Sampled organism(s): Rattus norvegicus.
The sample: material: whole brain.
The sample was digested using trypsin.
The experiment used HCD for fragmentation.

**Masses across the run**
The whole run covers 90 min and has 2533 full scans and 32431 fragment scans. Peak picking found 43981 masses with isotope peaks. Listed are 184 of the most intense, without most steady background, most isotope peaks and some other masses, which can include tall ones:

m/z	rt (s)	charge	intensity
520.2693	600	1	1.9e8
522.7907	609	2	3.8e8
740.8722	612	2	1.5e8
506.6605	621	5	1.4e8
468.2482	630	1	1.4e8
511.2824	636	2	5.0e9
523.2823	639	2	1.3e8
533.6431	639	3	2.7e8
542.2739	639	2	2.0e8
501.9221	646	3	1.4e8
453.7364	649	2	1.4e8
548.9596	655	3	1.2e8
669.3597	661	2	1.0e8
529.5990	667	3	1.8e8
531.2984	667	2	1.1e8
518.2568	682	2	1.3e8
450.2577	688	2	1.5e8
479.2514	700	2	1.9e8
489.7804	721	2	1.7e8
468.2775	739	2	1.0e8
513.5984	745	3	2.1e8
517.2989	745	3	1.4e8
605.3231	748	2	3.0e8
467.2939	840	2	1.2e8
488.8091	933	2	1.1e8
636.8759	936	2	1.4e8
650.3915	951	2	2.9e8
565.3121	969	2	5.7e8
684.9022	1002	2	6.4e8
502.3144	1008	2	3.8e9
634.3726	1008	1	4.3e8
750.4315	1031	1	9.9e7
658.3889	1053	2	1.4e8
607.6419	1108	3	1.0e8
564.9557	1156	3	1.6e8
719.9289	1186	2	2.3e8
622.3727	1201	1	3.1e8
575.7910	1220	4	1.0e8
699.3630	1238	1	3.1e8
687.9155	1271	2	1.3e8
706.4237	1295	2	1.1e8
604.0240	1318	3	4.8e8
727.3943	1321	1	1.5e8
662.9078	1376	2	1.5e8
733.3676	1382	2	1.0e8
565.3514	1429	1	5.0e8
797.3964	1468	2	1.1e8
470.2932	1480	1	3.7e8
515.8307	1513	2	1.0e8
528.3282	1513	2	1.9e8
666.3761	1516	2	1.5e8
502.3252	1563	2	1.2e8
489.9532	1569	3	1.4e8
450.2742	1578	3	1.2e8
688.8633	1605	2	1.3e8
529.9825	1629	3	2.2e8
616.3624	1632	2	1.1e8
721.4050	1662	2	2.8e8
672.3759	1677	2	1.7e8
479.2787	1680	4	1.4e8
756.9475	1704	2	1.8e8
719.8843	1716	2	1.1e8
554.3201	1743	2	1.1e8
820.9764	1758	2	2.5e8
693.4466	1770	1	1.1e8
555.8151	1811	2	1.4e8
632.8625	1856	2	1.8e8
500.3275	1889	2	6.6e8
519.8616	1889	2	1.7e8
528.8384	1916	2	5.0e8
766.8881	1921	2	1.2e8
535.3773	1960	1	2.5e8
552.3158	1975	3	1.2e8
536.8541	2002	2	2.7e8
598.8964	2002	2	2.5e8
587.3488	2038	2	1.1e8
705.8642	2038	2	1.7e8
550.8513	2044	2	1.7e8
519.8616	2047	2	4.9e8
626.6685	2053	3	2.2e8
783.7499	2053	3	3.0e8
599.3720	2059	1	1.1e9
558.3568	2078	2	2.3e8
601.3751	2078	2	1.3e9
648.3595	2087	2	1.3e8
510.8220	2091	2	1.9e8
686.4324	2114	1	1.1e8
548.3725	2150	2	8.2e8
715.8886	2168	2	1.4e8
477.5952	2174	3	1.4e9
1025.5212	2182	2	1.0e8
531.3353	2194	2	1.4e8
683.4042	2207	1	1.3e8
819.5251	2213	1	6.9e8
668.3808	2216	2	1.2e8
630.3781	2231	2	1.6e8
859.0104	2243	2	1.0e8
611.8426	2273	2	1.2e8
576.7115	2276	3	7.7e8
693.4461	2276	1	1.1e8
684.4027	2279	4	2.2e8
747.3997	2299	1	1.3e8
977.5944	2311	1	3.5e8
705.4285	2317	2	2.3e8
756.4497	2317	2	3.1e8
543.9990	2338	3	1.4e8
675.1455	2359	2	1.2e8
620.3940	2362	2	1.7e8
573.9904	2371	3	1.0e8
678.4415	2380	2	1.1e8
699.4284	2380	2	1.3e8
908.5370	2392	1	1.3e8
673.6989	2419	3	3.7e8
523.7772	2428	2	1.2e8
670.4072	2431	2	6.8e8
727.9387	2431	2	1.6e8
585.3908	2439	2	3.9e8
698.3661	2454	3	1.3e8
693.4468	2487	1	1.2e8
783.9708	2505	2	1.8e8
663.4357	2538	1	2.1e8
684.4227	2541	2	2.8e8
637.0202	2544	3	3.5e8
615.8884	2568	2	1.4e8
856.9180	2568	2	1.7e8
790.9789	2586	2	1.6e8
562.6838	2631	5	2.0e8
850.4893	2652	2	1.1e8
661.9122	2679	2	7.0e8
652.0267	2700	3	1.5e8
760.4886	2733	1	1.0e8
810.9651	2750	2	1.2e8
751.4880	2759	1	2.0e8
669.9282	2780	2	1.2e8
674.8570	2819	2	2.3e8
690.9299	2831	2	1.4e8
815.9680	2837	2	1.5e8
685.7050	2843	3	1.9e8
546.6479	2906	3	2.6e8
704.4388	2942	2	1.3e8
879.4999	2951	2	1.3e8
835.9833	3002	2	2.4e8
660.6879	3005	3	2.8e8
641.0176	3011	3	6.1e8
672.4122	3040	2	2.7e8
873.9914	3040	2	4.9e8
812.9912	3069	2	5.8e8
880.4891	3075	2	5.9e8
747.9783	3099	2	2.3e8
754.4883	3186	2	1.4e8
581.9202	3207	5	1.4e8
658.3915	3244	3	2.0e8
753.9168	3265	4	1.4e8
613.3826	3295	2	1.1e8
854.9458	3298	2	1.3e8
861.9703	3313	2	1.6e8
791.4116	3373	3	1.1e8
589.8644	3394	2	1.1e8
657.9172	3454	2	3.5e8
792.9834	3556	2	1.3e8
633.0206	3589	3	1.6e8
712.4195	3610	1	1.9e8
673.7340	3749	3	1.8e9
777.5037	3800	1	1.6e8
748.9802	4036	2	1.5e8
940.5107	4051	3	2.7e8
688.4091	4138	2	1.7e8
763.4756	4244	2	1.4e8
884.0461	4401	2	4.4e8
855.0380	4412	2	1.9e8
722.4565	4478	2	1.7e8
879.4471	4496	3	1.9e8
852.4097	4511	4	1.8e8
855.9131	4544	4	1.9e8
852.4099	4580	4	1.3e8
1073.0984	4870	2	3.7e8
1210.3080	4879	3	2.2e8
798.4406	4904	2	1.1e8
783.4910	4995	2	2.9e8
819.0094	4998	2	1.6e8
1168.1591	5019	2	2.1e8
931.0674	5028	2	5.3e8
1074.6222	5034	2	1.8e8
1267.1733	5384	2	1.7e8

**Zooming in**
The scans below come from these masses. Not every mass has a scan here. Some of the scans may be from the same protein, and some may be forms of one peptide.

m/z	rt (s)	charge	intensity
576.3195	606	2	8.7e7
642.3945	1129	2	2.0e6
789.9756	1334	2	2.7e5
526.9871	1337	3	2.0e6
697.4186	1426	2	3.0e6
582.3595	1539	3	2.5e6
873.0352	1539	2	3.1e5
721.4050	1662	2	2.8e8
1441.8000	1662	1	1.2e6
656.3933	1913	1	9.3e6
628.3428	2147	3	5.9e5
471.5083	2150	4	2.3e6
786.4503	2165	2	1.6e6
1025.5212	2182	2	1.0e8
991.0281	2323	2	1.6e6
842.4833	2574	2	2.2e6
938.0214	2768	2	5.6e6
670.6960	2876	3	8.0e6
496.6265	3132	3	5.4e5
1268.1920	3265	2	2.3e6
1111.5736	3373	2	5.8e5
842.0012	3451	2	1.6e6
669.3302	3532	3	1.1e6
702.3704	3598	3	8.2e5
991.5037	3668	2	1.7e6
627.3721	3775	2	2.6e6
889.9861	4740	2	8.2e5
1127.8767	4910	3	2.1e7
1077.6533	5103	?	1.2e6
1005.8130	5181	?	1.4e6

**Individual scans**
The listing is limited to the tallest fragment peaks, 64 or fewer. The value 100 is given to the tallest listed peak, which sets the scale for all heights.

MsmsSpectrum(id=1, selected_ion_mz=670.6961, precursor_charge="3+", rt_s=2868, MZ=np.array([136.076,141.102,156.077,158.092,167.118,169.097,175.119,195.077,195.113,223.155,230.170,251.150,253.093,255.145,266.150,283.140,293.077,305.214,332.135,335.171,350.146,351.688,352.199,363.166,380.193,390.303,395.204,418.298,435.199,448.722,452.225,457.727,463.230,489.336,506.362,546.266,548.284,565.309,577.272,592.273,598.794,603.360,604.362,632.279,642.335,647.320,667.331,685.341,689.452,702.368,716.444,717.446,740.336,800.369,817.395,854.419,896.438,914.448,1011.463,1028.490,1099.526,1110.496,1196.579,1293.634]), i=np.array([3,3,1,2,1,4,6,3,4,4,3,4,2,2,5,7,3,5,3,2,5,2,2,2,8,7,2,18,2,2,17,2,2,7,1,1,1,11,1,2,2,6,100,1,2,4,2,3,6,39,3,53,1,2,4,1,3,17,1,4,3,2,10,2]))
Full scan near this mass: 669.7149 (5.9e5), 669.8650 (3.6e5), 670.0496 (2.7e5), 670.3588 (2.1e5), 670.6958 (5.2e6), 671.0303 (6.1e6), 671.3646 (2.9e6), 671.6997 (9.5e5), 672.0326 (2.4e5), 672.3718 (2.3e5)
Ions assigned:
175.119: y1
395.204: y3
452.225: y4
565.309: y5
702.368: y6
351.688: y6 2+
817.395: y7
914.448: y8
457.727: y8 2+
1028.490: y9
1099.526: y10
1196.579: y11
598.794: y11 2+
1293.634: y12
647.320: y12 2+
418.298: b1
489.336: b2
604.362: b3
717.446: b4
158.092: y1-NH3
435.199: y4-NH3
548.284: y5-NH3
685.341: y6-NH3
800.369: y7-NH3
896.438: y8-H2O
448.722: y8-H2O 2+
1011.463: y9-NH3
390.303: a1
689.452: a4
141.102: PA-CO internal
167.118: PP-CO internal
169.097: PA internal
195.113: PP internal
223.155: HI-CO internal
251.150: HI internal
253.093: DH internal
266.150: PPA internal
283.140: PAN internal
350.146: PDH internal
380.193: PPAN internal
463.230: PDHI internal
577.272: PDHIGG internal
592.273: PPANPD internal
632.279: PANPDH internal
136.076: imm. Y
305.214: whole tag
Leading candidate: (tmtpro)-IADLPPANPDHIGGYR
Certainty: very high, 99%
Protein: Electrogenic aspartate/glutamate antiporter SLC25A12, mitochondrial (Slc25a12, F1LX07)

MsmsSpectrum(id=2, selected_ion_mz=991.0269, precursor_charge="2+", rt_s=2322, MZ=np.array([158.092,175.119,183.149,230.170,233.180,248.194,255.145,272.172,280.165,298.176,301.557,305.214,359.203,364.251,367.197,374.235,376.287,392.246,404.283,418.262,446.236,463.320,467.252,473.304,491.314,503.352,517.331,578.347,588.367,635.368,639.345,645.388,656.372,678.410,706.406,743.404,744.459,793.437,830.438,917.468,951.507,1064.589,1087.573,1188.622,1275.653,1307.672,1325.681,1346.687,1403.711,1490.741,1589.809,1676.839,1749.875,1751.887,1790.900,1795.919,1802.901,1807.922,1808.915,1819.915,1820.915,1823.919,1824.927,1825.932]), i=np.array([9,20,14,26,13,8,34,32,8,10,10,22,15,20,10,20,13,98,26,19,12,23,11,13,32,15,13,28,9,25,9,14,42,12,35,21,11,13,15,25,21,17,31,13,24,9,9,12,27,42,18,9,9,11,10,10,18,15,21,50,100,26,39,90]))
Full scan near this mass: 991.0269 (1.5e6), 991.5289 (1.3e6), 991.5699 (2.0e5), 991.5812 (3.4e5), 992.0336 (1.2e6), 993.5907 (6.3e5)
Ions assigned:
175.119: y1
272.172: y2
359.203: y3
446.236: y4
656.372: y6
743.404: y7
830.438: y8
917.468: y9
1087.573: y11
1188.622: y12
1275.653: y13
1346.687: y14
1403.711: y15
1490.741: y16
1589.809: y17
392.246: b1
491.314: b2
578.347: b3
635.368: b4
706.406: b5
793.437: b6
951.507: b8
1064.589: b9
1325.681: b12
158.092: y1-NH3
255.145: y2-NH3
639.345: y6-NH3
473.304: b2-H2O
1307.672: b12-H2O
364.251: a1
463.320: a2
678.410: a5
280.165: SPL-H2O internal
298.176: SPL internal
305.214: whole tag
Leading candidate: (tmtpro)-SVSGASTGLSSSPLSSPR
Certainty: very high, 99%
Protein: Serine/threonine-protein kinase BRSK1 (Brsk1, B2DD29)

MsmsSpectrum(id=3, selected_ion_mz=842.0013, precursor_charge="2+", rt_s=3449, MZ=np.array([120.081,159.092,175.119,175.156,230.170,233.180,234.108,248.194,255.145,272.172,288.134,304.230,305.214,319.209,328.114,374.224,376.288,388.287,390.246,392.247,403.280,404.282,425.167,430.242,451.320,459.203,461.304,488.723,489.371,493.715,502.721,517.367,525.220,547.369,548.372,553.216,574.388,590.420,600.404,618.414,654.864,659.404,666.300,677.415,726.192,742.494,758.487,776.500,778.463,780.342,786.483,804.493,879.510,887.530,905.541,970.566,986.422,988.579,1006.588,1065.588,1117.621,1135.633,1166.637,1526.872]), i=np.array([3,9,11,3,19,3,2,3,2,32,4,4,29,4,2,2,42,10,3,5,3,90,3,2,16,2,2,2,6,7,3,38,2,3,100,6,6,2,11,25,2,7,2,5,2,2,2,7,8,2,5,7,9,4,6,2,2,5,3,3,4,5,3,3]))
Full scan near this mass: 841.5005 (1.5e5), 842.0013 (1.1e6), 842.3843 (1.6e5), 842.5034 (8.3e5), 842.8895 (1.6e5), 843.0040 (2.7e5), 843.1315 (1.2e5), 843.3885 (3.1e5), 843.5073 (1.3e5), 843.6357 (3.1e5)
Ions assigned:
451.320: y1
548.372: y2
677.415: y3
778.463: y4
879.510: y5
1065.588: y6
1166.637: y7
404.282: b1
517.367: b2
618.414: b3
804.493: b4
905.541: b5
1006.588: b6
1135.633: b7
659.404: y3-H2O
600.404: b3-H2O
786.483: b4-H2O
887.530: b5-H2O
988.579: b6-H2O
1117.621: b7-H2O
376.288: a1
489.371: a2
590.420: a3
776.500: a4
288.134: TW internal
159.092: imm. W
305.214: whole tag
Leading candidate: (tmtpro)-VITWTTEPK(tmtpro)
Certainty: very high, 99%
Protein: Cytoplasmic linker associated protein 2 (Clasp2, A0A8L2UIH1)

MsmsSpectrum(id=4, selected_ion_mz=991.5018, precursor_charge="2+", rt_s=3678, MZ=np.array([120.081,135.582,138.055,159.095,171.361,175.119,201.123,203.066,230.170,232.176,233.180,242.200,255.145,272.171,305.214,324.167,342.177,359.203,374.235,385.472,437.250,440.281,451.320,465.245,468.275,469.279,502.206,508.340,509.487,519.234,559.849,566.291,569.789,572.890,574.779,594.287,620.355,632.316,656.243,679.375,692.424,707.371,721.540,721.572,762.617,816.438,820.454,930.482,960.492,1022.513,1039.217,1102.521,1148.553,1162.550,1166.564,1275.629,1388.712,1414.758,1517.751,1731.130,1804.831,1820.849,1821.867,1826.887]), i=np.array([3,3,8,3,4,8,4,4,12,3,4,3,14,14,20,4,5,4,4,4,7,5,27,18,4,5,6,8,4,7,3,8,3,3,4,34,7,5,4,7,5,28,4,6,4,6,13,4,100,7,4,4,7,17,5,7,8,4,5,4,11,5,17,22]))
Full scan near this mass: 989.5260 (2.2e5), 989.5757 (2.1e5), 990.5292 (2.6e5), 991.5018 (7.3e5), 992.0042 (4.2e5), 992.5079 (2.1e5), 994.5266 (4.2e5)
Ions assigned:
175.119: y1
272.171: y2
359.203: y3
519.234: y4
632.316: y5
816.438: y7
960.492: y9
1162.550: y11
1275.629: y12
1388.712: y13
1517.751: y14
465.245: b1
594.287: b2
707.371: b3
820.454: b4
1022.513: b6
1166.564: b8
255.145: y2-NH3
342.177: y3-NH3
502.206: y4-NH3
1148.553: b8-H2O
437.250: a1
566.291: a2
679.375: a3
201.123: LS internal
203.066: SD internal
305.214: whole tag
Leading candidate: (tmtpro)-C(cam)ELLSDGSLAIC(cam)SPR
Certainty: very high, 99%
Protein: Acylamino-acid-releasing enzyme (Apeh, P13676)

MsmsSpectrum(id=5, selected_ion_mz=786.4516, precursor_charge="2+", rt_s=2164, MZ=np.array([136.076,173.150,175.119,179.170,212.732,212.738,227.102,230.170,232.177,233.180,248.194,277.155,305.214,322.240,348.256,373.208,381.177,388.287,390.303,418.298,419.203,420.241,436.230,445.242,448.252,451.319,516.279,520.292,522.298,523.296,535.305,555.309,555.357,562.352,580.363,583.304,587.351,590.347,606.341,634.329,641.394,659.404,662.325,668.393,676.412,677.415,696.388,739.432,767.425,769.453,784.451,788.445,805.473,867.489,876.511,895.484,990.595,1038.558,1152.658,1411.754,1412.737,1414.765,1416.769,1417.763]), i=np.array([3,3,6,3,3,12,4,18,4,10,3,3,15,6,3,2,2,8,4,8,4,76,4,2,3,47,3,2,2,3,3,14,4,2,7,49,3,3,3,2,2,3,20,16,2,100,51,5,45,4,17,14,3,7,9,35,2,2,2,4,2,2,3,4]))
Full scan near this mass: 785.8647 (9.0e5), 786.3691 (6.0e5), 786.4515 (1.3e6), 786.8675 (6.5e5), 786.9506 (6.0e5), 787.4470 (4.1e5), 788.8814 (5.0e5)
Ions assigned:
451.319: y1
580.363: y2
677.415: y3
805.473: y4
876.511: y5
1152.658: y7
420.241: b1
583.304: b2
696.388: b3
767.425: b4
895.484: b5
562.352: y2-H2O
659.404: y3-H2O
788.445: y4-NH3
555.309: a2
668.393: a3
739.432: a4
867.489: a5
227.102: PE internal
277.155: YL internal
136.076: imm. Y
305.214: whole tag
Leading candidate: (tmtpro)-DYLAQPEK(tmtpro)
Certainty: very high, 99%
Protein: NAD-capped RNA hydrolase NUDT12 (Nudt12, A6JR91)

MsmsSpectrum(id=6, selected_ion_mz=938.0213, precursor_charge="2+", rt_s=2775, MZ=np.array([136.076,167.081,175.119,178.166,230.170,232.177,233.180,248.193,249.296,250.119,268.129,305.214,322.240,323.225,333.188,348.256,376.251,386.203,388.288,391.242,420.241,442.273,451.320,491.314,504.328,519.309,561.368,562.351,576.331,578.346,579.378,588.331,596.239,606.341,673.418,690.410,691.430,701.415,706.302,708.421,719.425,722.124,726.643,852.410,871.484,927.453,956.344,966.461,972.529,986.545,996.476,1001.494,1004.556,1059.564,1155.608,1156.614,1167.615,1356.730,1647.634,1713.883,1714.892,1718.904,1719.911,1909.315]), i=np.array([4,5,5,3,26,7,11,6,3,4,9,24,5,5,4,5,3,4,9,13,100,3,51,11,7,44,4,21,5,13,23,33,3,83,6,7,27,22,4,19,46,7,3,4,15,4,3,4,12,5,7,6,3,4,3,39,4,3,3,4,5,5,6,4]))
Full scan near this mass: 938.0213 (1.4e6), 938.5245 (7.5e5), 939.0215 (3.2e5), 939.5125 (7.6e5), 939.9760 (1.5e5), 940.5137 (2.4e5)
Ions assigned:
451.320: y1
579.378: y2
708.421: y3
871.484: y4
972.529: y5
1059.564: y6
1156.614: y7
1356.730: y9
420.241: b1
519.309: b2
606.341: b3
719.425: b4
1004.556: b7
1167.615: b8
561.368: y2-H2O
562.351: y2-NH3
690.410: y3-H2O
588.331: b3-H2O
701.415: b4-H2O
986.545: b7-H2O
491.314: a2
578.346: a3
691.430: a4
706.302: PSTYEQ internal
136.076: imm. Y
305.214: whole tag
Leading candidate: (tmtpro)-DVSLPSTYEQK(tmtpro)
Certainty: very high, 99%
Protein: EH domain binding protein 1 (Ehbp1, F1LVX2)

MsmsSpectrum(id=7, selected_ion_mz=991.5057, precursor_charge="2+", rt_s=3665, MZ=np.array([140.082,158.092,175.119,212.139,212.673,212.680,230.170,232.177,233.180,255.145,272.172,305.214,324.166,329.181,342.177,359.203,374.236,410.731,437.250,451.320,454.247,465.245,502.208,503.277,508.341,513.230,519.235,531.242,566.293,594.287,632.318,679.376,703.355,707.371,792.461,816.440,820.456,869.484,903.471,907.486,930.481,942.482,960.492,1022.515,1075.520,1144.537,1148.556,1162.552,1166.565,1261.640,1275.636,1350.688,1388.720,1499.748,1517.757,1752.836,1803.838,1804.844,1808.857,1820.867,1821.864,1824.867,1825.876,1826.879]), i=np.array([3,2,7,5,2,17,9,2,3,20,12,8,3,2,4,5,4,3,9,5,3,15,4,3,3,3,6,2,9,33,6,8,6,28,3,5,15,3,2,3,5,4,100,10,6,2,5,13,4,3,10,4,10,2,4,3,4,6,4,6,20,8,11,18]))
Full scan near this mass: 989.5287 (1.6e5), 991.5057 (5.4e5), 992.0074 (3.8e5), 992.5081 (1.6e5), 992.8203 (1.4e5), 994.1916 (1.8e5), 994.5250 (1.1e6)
The same precursor as scan 4 and at about the same time. The peaks in common include that scan's y4, y5, y7, y9, y11, y12, y13 and y14.
Ions assigned:
175.119: y1
272.172: y2
359.203: y3
519.235: y4
632.318: y5
703.355: y6
816.440: y7
903.471: y8
960.492: y9
1075.520: y10
1162.552: y11
1275.636: y12
1388.720: y13
1517.757: y14
465.245: b1
594.287: b2
707.371: b3
820.456: b4
907.486: b5
1022.515: b6
1166.565: b8
1350.688: b10
158.092: y1-NH3
255.145: y2-NH3
342.177: y3-NH3
502.208: y4-NH3
942.482: y9-H2O
1144.537: y11-H2O
1499.748: y14-H2O
1148.556: b8-H2O
1261.640: b9-H2O
437.250: a1
566.293: a2
679.376: a3
792.461: a4
329.181: GSLA internal
305.214: whole tag
Leading candidate: (tmtpro)-C(cam)ELLSDGSLAIC(cam)SPR
Certainty: very high, 99%
Protein: Acylamino-acid-releasing enzyme (Apeh, P13676)

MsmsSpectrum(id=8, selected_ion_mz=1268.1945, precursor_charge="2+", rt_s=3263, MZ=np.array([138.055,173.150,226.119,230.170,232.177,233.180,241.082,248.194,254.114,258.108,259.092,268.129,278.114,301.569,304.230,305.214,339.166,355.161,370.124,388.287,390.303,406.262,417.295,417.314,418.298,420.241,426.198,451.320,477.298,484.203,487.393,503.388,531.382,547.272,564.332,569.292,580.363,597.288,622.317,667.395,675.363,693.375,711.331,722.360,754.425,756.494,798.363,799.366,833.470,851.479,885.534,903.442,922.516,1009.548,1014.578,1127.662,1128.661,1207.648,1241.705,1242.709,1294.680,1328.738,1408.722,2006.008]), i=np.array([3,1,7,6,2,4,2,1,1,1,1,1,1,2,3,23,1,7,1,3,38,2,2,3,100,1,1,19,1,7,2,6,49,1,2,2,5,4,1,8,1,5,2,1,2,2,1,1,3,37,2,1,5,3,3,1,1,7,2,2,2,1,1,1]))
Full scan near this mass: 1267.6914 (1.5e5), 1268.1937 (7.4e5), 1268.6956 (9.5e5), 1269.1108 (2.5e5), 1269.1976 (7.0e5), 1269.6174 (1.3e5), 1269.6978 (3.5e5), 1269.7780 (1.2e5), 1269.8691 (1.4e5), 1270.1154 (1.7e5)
Ions assigned:
451.320: y1
580.363: y2
667.395: y3
754.425: y4
851.479: y5
922.516: y6
1009.548: y7
1207.648: y9
1294.680: y10
1408.722: y11
418.298: b1
531.382: b2
756.494: b4
885.534: b5
1014.578: b6
1127.662: b7
1241.705: b8
1328.738: b9
833.470: y5-H2O
390.303: a1
503.388: a2
226.119: PQ internal
241.082: EE-H2O internal
258.108: QE internal
259.092: EE internal
355.161: PQE internal
484.203: PQEE internal
597.288: PQEEL internal
711.331: PQEELN internal
305.214: whole tag
1128.661: b7 isotope
1242.709: b8 isotope
Leading candidate: (tmtpro)-IIPQEELNSPTSAPSSEK(tmtpro)
Certainty: very high, 99%
Protein: a variant or close relative of Membrane-associated guanylate kinase, WW and PDZ domain-containing protein 2 (Magi2, O88382)

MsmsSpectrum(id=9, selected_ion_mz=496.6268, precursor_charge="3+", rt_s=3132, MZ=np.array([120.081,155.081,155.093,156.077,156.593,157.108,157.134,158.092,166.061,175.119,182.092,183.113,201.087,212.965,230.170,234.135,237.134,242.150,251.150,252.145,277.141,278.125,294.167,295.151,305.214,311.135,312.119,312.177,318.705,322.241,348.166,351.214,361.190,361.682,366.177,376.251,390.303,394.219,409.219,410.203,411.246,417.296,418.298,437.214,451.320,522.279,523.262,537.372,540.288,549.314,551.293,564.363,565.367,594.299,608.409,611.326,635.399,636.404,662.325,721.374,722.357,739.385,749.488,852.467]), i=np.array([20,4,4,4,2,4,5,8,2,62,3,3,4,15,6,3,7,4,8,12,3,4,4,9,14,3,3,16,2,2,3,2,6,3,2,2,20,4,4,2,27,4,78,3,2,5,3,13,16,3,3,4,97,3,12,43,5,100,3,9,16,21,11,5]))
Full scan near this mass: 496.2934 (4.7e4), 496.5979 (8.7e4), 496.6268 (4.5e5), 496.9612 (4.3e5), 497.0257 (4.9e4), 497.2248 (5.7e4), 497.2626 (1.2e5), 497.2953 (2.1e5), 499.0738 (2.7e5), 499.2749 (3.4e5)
Ions assigned:
175.119: y1
312.177: y2
156.593: y2 2+
411.246: y3
540.288: y4
611.326: y5
739.385: y6
852.467: y7
418.298: b1
565.367: b2
636.404: b3
749.488: b4
157.108: y1-H2O
158.092: y1-NH3
294.167: y2-H2O
295.151: y2-NH3
394.219: y3-NH3
522.279: y4-H2O
523.262: y4-NH3
594.299: y5-NH3
721.374: y6-H2O
722.357: y6-NH3
361.190: y6-H2O 2+
361.682: y6-NH3 2+
390.303: a1
537.372: a2
608.409: a3
201.087: AE internal
237.134: VH internal
242.150: LQ internal
348.166: EVH-H2O internal
366.177: EVH internal
437.214: AEVH internal
120.081: imm. F
305.214: whole tag
Leading candidate: (tmtpro)-LFALQAEVHR
Certainty: very high, 99%
Protein: WD repeat-containing protein 91 (Wdr91, B2RYI0)

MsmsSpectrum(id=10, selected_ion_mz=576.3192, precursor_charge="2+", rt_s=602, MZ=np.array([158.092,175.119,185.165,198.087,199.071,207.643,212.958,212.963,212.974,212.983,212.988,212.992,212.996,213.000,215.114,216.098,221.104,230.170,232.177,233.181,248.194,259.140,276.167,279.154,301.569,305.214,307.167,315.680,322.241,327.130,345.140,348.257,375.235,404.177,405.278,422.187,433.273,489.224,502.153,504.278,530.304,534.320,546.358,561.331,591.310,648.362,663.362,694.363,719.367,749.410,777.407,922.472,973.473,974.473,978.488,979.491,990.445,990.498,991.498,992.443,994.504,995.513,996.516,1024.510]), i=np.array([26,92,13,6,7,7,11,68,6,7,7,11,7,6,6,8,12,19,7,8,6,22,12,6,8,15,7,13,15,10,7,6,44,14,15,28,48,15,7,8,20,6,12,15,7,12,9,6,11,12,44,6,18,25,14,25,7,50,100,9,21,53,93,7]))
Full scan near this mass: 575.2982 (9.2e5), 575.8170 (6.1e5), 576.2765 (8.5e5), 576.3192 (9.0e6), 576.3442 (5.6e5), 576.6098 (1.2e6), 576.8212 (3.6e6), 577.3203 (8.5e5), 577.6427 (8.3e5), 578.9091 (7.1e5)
Ions assigned:
175.119: y1
375.235: y3
504.278: y4
591.310: y5
719.367: y6
433.273: b1
561.331: b2
648.362: b3
777.407: b4
158.092: y1-NH3
405.278: a1
749.410: a4
327.130: QSE-H2O internal
345.140: QSE internal
305.214: whole tag
Leading candidate: (tmtpro)-QQSESLR
Certainty: high, 95%
Protein: Cation channel sperm-associated protein 2 (Catsper2, Q6AXP6)

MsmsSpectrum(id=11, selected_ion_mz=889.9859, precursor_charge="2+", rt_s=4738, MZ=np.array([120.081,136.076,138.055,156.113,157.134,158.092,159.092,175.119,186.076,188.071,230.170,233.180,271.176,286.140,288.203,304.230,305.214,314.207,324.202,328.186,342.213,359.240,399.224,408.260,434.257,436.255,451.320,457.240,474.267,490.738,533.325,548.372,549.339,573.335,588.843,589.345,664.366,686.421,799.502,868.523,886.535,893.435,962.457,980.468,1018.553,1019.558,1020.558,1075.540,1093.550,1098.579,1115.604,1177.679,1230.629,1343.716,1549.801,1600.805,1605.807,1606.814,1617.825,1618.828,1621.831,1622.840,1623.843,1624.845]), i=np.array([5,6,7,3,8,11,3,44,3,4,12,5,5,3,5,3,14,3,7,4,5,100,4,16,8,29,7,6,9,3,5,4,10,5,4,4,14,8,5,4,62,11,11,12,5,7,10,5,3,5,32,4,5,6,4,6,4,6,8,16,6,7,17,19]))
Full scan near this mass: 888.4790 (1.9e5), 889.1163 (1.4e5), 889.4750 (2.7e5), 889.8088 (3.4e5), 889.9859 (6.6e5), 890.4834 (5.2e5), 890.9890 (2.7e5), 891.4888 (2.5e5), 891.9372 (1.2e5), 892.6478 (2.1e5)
Ions assigned:
175.119: y1
288.203: y2
359.240: y3
474.267: y4
573.335: y5
686.421: y6
799.502: y7
886.535: y8
1115.604: y10
1230.629: y11
1343.716: y12
436.255: b1
549.339: b2
664.366: b3
893.435: b5
980.468: b6
1093.550: b7
158.092: y1-NH3
271.176: y2-NH3
342.213: y3-NH3
457.240: y4-NH3
868.523: y8-H2O
1098.579: y10-NH3
962.457: b6-H2O
1075.540: b7-H2O
408.260: a1
286.140: VDA internal
314.207: SIL internal
328.186: LVD internal
399.224: LVDA internal
305.214: whole tag
Leading candidate: (tmtpro)-MLDNDSILVDAIR
Certainty: very high, 99%
Protein: CCR4-NOT transcription complex, subunit 3 (Cnot3, D3ZUV9)

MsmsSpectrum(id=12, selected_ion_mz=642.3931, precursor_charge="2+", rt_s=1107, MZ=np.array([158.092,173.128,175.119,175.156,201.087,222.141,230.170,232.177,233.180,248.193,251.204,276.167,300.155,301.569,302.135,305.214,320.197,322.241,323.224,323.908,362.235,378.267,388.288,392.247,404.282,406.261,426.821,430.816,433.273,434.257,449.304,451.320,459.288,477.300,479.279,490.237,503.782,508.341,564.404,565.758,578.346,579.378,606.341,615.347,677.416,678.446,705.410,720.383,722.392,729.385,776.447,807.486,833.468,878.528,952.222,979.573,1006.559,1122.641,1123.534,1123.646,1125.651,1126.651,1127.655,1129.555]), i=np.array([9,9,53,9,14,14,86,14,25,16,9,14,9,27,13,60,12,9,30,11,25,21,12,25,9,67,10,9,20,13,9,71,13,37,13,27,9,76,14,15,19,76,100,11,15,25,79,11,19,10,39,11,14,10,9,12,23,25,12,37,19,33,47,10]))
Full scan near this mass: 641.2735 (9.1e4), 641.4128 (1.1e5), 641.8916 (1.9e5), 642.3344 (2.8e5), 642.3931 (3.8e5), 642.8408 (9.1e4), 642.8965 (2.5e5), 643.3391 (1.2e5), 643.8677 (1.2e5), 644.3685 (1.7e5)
Ions assigned:
451.320: y1
508.341: y2
579.378: y3
678.446: y4
807.486: y5
878.528: y6
406.261: b1
477.300: b2
606.341: b3
705.410: b4
776.447: b5
833.468: b6
459.288: b2-H2O
378.267: a1
449.304: a2
578.346: a3
677.416: a4
201.087: AE internal
300.155: AEV internal
305.214: whole tag
Leading candidate: (tmtpro)-TAEVAGK(tmtpro)
Certainty: very high, 99%
Protein: AT hook containing transcription factor 1 (Ahctf1, A0A0G2K160)

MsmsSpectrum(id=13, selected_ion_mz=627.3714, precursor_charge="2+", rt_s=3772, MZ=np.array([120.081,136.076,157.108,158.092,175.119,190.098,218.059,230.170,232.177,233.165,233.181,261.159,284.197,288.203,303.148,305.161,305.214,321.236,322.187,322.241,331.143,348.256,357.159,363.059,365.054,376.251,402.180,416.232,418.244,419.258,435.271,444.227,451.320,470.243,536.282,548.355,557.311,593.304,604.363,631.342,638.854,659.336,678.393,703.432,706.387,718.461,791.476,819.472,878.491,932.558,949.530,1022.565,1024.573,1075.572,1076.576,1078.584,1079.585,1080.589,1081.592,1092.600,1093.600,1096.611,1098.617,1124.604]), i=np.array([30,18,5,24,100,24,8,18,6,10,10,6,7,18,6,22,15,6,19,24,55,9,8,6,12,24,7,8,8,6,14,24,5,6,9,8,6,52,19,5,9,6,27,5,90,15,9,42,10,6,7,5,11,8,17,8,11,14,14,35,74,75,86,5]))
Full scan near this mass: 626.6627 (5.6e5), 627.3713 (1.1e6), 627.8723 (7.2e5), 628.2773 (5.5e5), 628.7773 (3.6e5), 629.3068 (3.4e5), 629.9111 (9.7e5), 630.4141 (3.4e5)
Ions assigned:
175.119: y1
322.187: y2
435.271: y3
548.355: y4
718.461: y6
878.491: y7
376.251: b1
536.282: b2
593.304: b3
706.387: b4
819.472: b5
932.558: b6
157.108: y1-H2O
158.092: y1-NH3
305.161: y2-NH3
418.244: y3-NH3
348.256: a1
678.393: a4
791.476: a5
284.197: GLI internal
331.143: C(cam)GL internal
444.227: C(cam)GLI internal
120.081: imm. F
305.214: whole tag
Leading candidate: (tmtpro)-AC(cam)GLIIFR
Certainty: very high, 99%
Protein: Bis(5'-nucleosyl)-tetraphosphatase [asymmetrical] (Nudt2, Q6PEC0)

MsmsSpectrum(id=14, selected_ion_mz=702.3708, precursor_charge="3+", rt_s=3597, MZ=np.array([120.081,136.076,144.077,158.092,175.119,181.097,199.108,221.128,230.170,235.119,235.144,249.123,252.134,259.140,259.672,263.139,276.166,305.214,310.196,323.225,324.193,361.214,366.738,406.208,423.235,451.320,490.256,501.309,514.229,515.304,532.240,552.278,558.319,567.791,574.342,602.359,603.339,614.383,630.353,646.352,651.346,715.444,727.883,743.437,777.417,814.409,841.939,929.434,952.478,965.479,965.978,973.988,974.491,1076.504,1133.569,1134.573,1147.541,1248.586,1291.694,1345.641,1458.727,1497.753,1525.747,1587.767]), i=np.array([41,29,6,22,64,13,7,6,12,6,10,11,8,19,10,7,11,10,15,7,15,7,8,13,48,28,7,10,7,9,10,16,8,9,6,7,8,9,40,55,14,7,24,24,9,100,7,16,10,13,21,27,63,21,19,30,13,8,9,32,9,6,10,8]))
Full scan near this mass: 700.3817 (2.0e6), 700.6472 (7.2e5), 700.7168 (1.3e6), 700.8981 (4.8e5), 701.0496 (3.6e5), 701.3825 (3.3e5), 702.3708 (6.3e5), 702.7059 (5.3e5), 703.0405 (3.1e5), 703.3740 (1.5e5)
Ions assigned:
175.119: y1
276.166: y2
423.235: y3
552.278: y4
651.346: y5
814.409: y6
929.434: y7
1076.504: y8
1147.541: y9
1248.586: y10
1345.641: y11
1458.727: y12
1587.767: y13
259.672: b2 2+
324.193: b3 2+
515.304: b7 2+
1291.694: b9
646.352: b9 2+
727.883: b10 2+
777.417: b11 2+
841.939: b12 2+
158.092: y1-NH3
259.140: y2-NH3
406.208: y3-NH3
501.309: b2-NH3
630.353: b3-NH3
743.437: b4-NH3
181.097: PT-H2O internal
199.108: PT internal
221.128: FT-CO internal
235.144: YV-CO internal
249.123: FT internal
263.139: YV internal
532.240: PTAFD internal
120.081: imm. F
136.076: imm. Y
305.214: whole tag
Leading candidate: (tmtpro)-GRELPTAFDYVEFTR
Certainty: very high, 99%
Protein: Spectrin alpha chain, non-erythrocytic 1 (Sptan1, P16086)

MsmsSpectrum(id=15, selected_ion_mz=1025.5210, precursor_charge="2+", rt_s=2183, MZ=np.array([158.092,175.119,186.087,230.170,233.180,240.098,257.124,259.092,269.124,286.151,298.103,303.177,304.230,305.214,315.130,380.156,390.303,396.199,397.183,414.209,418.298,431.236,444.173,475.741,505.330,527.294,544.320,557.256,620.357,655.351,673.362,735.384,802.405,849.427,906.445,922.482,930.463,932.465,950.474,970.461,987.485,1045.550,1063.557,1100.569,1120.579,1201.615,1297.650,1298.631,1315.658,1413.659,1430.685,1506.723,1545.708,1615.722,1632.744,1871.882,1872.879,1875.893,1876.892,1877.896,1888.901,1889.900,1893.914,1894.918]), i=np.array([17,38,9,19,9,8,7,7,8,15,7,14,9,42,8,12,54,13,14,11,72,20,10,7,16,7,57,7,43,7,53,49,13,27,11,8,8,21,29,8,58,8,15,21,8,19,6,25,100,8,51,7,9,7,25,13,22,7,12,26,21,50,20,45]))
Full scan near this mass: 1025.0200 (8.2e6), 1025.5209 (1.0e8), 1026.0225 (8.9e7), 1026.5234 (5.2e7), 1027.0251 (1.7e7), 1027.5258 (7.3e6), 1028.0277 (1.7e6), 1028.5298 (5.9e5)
Ions assigned:
175.119: y1
303.177: y2
431.236: y3
544.320: y4
673.362: y5
802.405: y6
930.463: y7
987.485: y8
1100.569: y9
1201.615: y10
1315.658: y11
1430.685: y12
1545.708: y13
1632.744: y14
418.298: b1
505.330: b2
620.357: b3
735.384: b4
849.427: b5
950.474: b6
1063.557: b7
1120.579: b8
1506.723: b11
158.092: y1-NH3
286.151: y2-NH3
414.209: y3-NH3
527.294: y4-NH3
655.351: y5-H2O
970.461: y8-NH3
1297.650: y11-H2O
1298.631: y11-NH3
1413.659: y12-NH3
1615.722: y14-NH3
932.465: b6-H2O
1045.550: b7-H2O
390.303: a1
922.482: a6
186.087: GQ internal
257.124: QQ internal
259.092: EE internal
315.130: GQE internal
444.173: GQEE internal
305.214: whole tag
Leading candidate: (tmtpro)-LSDDNTIGQEEIQQR
Certainty: very high, 99%
Protein: Spectrin alpha chain, non-erythrocytic 1 (Sptan1, P16086)

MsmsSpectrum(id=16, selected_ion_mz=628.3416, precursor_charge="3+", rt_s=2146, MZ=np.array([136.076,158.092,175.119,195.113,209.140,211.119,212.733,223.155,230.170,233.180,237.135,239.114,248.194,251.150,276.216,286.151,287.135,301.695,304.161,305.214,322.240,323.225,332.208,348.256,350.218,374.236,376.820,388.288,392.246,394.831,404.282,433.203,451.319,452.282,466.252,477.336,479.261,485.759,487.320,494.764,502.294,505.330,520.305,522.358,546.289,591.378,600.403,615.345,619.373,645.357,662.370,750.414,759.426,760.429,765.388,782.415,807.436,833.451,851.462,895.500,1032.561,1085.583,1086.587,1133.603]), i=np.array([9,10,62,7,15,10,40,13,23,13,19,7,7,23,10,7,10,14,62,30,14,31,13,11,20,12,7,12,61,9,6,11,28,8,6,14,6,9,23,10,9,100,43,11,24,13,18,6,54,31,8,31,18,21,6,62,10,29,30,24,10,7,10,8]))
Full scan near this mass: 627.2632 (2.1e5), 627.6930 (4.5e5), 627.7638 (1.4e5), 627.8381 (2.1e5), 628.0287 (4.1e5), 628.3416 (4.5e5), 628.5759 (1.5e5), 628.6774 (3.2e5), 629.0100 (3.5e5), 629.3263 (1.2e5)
Ions assigned:
175.119: y1
304.161: y2
433.203: y3
546.289: y4
645.357: y5
782.415: y6
895.500: y7
1032.561: y8
1133.603: y9
392.246: b1
520.305: b2
619.373: b3
750.414: b4
851.462: b5
494.764: b6 2+
158.092: y1-NH3
286.151: y2-H2O
287.135: y2-NH3
765.388: y6-NH3
502.294: b2-H2O
833.451: b5-H2O
485.759: b6-H2O 2+
591.378: a3
209.140: HV-CO internal
211.119: TH-CO internal
223.155: HL-CO internal
237.135: HV internal
239.114: TH internal
251.150: HL internal
350.218: LHV internal
479.261: HVIE internal
305.214: whole tag
Leading candidate: (tmtpro)-SQVMTHLHVIEER
Certainty: very high, 99%
Protein: Amyloid beta precursor like protein 2 (Aplp2, P15943)

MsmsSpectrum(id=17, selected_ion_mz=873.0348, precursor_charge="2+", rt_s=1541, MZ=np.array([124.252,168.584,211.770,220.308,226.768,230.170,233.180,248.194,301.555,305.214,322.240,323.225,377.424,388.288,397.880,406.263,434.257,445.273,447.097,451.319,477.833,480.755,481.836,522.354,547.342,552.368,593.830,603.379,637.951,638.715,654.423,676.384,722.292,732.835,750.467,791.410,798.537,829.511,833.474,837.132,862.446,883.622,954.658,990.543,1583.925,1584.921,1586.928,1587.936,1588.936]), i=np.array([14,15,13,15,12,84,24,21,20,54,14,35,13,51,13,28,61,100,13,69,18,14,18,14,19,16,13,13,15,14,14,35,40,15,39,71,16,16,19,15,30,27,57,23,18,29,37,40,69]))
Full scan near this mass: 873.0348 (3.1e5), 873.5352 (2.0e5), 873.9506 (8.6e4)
Ions assigned:
451.319: y1
883.622: y2
954.658: y3
434.257: b1
547.342: b2
676.384: b3
791.410: b4
862.446: b5
406.263: a1
305.214: whole tag
Leading candidate: (tmtpro)-ELEDAK(tmtpro)K(tmtpro)
Certainty: very high, 98%
Protein: Protein diaphanous homolog 1 (Diaph1, F1M775)

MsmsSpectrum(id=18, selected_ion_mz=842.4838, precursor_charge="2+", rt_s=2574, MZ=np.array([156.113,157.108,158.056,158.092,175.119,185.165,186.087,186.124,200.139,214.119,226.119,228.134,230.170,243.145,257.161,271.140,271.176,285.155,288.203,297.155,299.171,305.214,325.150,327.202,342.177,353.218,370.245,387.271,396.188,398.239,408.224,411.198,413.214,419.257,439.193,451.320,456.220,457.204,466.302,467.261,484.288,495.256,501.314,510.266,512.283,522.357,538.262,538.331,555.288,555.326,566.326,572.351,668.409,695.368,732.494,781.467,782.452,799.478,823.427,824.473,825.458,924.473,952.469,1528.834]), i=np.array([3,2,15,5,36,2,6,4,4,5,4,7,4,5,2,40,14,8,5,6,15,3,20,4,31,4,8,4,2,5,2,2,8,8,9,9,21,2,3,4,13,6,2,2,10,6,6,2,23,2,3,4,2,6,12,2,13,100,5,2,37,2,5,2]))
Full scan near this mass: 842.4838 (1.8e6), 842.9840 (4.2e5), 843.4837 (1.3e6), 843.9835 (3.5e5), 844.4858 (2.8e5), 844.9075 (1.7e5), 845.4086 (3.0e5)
Ions assigned:
451.320: y1
522.357: y2
732.494: y4
419.257: b1
566.326: b2
695.368: b3
823.427: b4
952.469: b5
538.331: a2
924.473: a5
305.214: whole tag
Leading candidate: (tmtpro)-NFEQEPLAK(tmtpro)
Certainty: high, 90%
Protein: Netrin receptor UNC5A (Unc5a, O08721)

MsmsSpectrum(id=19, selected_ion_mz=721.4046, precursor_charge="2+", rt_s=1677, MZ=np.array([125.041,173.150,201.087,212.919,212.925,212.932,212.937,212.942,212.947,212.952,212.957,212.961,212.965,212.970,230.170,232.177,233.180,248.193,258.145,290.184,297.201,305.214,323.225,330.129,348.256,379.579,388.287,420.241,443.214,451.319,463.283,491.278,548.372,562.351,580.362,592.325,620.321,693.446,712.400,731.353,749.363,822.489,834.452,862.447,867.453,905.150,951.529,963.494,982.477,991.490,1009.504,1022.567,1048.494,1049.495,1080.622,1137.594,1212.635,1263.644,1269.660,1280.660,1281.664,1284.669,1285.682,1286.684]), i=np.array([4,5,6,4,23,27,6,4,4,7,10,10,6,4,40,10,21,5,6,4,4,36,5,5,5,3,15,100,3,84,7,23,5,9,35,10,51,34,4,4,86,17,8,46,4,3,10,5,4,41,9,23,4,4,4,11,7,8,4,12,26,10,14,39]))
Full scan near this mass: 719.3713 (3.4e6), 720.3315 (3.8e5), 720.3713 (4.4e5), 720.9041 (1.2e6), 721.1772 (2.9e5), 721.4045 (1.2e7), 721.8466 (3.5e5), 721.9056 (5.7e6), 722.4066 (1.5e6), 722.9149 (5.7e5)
Ions assigned:
451.319: y1
580.362: y2
693.446: y3
822.489: y4
951.529: y5
1022.567: y6
420.241: b1
491.278: b2
620.321: b3
749.363: b4
862.447: b5
991.490: b6
562.351: y2-H2O
731.353: b4-H2O
463.283: a2
592.325: a3
834.452: a5
963.494: a6
712.400: precursor-H2O 2+
201.087: AE internal
330.129: AEE internal
443.214: AEEL internal
305.214: whole tag
Leading candidate: (tmtpro)-DAEELEK(tmtpro)
Certainty: very high, 99%
Protein: Spectrin alpha chain, non-erythrocytic 1 (Sptan1, P16086)

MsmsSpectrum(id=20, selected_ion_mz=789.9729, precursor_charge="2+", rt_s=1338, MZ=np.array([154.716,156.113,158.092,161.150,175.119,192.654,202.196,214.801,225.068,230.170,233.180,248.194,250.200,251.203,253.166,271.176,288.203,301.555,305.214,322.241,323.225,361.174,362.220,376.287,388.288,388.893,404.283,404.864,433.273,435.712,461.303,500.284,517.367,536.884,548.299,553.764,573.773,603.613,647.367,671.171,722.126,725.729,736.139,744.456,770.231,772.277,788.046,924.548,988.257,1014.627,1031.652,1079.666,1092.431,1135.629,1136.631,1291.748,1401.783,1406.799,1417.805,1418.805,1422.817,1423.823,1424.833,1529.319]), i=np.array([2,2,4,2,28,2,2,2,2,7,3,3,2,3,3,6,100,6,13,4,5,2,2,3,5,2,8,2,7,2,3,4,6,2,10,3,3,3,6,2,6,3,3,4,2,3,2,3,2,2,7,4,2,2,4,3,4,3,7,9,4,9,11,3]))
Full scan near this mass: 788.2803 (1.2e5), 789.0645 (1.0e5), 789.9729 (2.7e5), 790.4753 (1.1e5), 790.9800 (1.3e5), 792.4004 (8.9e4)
Ions assigned:
175.119: y1
288.203: y2
500.284: y4
1031.652: y6
433.273: b1
548.299: b2
647.367: b3
1079.666: b4
1291.748: b6
158.092: y1-NH3
271.176: y2-NH3
1014.627: y6-NH3
744.456: DVK(tmtpro)P internal
305.214: whole tag
Leading candidate: (tmtpro)-QDVK(tmtpro)PDIR
Certainty: high, 95%
Protein: Membrane-associated guanylate kinase, WW and PDZ domain-containing protein 2 (Magi2, O88382)

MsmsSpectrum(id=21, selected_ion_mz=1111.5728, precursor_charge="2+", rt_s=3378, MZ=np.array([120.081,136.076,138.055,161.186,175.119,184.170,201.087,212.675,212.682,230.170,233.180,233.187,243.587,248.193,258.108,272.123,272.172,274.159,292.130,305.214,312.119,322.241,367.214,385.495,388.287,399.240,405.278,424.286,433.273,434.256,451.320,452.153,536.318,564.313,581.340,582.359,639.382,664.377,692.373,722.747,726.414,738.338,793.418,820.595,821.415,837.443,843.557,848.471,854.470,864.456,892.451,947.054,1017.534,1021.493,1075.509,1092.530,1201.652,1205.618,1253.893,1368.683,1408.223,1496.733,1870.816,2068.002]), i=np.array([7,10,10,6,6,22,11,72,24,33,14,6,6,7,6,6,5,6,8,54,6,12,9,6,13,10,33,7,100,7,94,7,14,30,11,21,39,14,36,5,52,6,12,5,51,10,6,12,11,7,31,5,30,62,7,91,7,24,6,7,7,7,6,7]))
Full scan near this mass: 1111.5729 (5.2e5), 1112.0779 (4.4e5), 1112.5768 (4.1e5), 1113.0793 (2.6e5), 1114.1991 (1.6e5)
Ions assigned:
451.320: y1
582.359: y2
639.382: y3
726.414: y4
854.470: y5
1017.534: y6
1201.652: y8
433.273: b1
564.313: b2
692.373: b3
821.415: b4
892.451: b5
1021.493: b6
1092.530: b7
1205.618: b8
1368.683: b9
1496.733: b10
837.443: y5-NH3
1075.509: b7-NH3
405.278: a1
536.318: a2
664.377: a3
793.418: a4
864.456: a5
201.087: EA internal
258.108: QE internal
272.123: AEA internal
292.130: YQ internal
136.076: imm. Y
305.214: whole tag
Leading candidate: (tmtpro)-QMQEAEAIYQSGMK(tmtpro)
Certainty: very high, 99%
Protein: Protein sel-1 homolog 1 (Sel1l, Q80Z70)

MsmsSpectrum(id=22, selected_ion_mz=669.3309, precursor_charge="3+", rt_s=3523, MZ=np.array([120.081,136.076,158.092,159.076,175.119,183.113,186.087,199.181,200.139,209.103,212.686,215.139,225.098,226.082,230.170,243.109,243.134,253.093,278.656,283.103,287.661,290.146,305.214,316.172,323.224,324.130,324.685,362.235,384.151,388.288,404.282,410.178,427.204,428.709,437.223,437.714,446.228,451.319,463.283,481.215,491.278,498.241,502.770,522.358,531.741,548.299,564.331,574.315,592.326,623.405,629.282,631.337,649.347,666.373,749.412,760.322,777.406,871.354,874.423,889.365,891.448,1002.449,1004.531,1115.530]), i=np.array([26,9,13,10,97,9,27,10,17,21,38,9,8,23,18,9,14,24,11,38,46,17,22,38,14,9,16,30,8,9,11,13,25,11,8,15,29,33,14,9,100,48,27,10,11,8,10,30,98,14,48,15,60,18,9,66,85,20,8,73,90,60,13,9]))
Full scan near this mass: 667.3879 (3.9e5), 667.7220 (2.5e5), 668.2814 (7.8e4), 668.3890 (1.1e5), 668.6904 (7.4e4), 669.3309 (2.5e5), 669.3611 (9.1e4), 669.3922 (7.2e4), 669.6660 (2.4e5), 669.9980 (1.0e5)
Ions assigned:
175.119: y1
290.146: y2
427.204: y3
498.241: y4
629.282: y5
760.322: y6
889.365: y7
1002.449: y8
1115.530: y9
362.235: b1
491.278: b2
592.326: b3
649.347: b4
777.406: b5
891.448: b6
1004.531: b7
158.092: y1-NH3
410.178: y3-NH3
481.215: y4-NH3
871.354: y7-H2O
574.315: b3-H2O
631.337: b4-H2O
874.423: b6-NH3
463.283: a2
564.331: a3
749.412: a5
159.076: TG internal
186.087: GQ internal
209.103: AH internal
215.139: LE-CO internal
225.098: HD-CO internal
243.109: QN internal
243.134: LE internal
253.093: HD internal
324.130: AHD internal
305.214: whole tag
Leading candidate: (tmtpro)-GETGQNLLEMMAHDR
Certainty: very high, 99%
Protein: E3 SUMO-protein ligase RanBP2 (Ranbp2, A0A8I5YC36)

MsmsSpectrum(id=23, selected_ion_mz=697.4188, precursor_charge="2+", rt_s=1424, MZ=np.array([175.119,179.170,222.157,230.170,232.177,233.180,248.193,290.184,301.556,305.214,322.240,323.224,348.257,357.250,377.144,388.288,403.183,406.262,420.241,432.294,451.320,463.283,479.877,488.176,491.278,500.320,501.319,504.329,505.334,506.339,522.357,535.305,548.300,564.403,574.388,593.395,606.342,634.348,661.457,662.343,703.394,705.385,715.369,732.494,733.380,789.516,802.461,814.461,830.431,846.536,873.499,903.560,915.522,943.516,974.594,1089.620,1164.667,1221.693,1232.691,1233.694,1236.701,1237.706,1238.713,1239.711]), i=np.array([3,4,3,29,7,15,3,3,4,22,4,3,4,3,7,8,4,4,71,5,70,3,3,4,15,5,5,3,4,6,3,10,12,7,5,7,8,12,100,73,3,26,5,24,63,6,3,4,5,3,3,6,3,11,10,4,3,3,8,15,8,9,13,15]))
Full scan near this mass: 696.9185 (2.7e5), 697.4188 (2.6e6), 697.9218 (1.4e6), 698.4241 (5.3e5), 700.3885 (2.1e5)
Ions assigned:
451.320: y1
564.403: y2
661.457: y3
732.494: y4
846.536: y5
903.560: y6
974.594: y7
420.241: b1
491.278: b2
548.300: b3
662.343: b4
733.380: b5
830.431: b6
943.516: b7
715.369: b5-H2O
463.283: a2
634.348: a4
705.385: a5
915.522: a7
305.214: whole tag
Leading candidate: (tmtpro)-DAGNAPLK(tmtpro)
Certainty: very high, 99%
Protein: Filamin B (Flnb, A0A0G2JXT8)

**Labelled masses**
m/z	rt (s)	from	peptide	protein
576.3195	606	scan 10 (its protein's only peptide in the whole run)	(tmtpro)-QQSESLR	Catsper2 (rests on one peptide)
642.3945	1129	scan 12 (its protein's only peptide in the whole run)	(tmtpro)-TAEVAGK(tmtpro)	Ahctf1 (rests on one peptide)
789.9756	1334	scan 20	(tmtpro)-QDVK(tmtpro)PDIR	Magi2
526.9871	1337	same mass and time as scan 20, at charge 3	(tmtpro)-QDVK(tmtpro)PDIR	Magi2
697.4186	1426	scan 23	(tmtpro)-DAGNAPLK(tmtpro)	Flnb
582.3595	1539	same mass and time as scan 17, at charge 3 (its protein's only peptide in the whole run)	(tmtpro)-ELEDAK(tmtpro)K(tmtpro)	Diaph1 (rests on one peptide)
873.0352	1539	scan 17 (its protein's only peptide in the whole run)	(tmtpro)-ELEDAK(tmtpro)K(tmtpro)	Diaph1 (rests on one peptide)
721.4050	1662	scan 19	(tmtpro)-DAEELEK(tmtpro)	Sptan1
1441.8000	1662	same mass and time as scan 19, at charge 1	(tmtpro)-DAEELEK(tmtpro)	Sptan1
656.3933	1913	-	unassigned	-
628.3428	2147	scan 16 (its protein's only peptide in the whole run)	(tmtpro)-SQVMTHLHVIEER	Aplp2 (rests on one peptide)
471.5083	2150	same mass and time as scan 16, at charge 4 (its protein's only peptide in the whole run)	(tmtpro)-SQVMTHLHVIEER	Aplp2 (rests on one peptide)
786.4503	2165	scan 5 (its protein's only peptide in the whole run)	(tmtpro)-DYLAQPEK(tmtpro)	Nudt12 (rests on one peptide)
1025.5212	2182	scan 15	(tmtpro)-LSDDNTIGQEEIQQR	Sptan1
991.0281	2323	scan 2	(tmtpro)-SVSGASTGLSSSPLSSPR	Brsk1
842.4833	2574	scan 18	(tmtpro)-NFEQEPLAK(tmtpro)	Unc5a
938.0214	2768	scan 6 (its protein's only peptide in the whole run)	(tmtpro)-DVSLPSTYEQK(tmtpro)	Ehbp1 (rests on one peptide)
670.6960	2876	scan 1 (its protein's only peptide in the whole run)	(tmtpro)-IADLPPANPDHIGGYR	Slc25a12 (rests on one peptide)
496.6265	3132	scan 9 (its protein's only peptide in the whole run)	(tmtpro)-LFALQAEVHR	Wdr91 (rests on one peptide)
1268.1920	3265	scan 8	(tmtpro)-IIPQEELNSPTSAPSSEK(tmtpro)	a variant or close relative of Magi2
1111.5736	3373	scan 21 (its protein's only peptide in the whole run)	(tmtpro)-QMQEAEAIYQSGMK(tmtpro)	Sel1l (rests on one peptide)
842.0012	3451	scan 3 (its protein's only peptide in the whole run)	(tmtpro)-VITWTTEPK(tmtpro)	Clasp2 (rests on one peptide)
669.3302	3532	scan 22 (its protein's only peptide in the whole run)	(tmtpro)-GETGQNLLEMMAHDR	Ranbp2 (rests on one peptide)
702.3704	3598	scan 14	(tmtpro)-GRELPTAFDYVEFTR	Sptan1
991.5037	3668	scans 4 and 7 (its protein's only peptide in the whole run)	(tmtpro)-C(cam)ELLSDGSLAIC(cam)SPR	Apeh (rests on one peptide)
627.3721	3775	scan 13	(tmtpro)-AC(cam)GLIIFR	Nudt2
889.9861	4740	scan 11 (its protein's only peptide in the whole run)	(tmtpro)-MLDNDSILVDAIR	Cnot3 (rests on one peptide)
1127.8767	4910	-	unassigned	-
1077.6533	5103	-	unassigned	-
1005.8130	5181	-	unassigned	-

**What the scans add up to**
- Scans 8 and 20: 2 peptides of Membrane-associated guanylate kinase, WW and PDZ domain-containing protein 2 (Magi2, O88382) or of its close relatives.
- Scans 14, 15 and 19: 3 peptides of Spectrin alpha chain, non-erythrocytic 1 (Sptan1, P16086). These scans cover residues 52-58, 1830-1844 and 2453-2467 of its 2472 residues.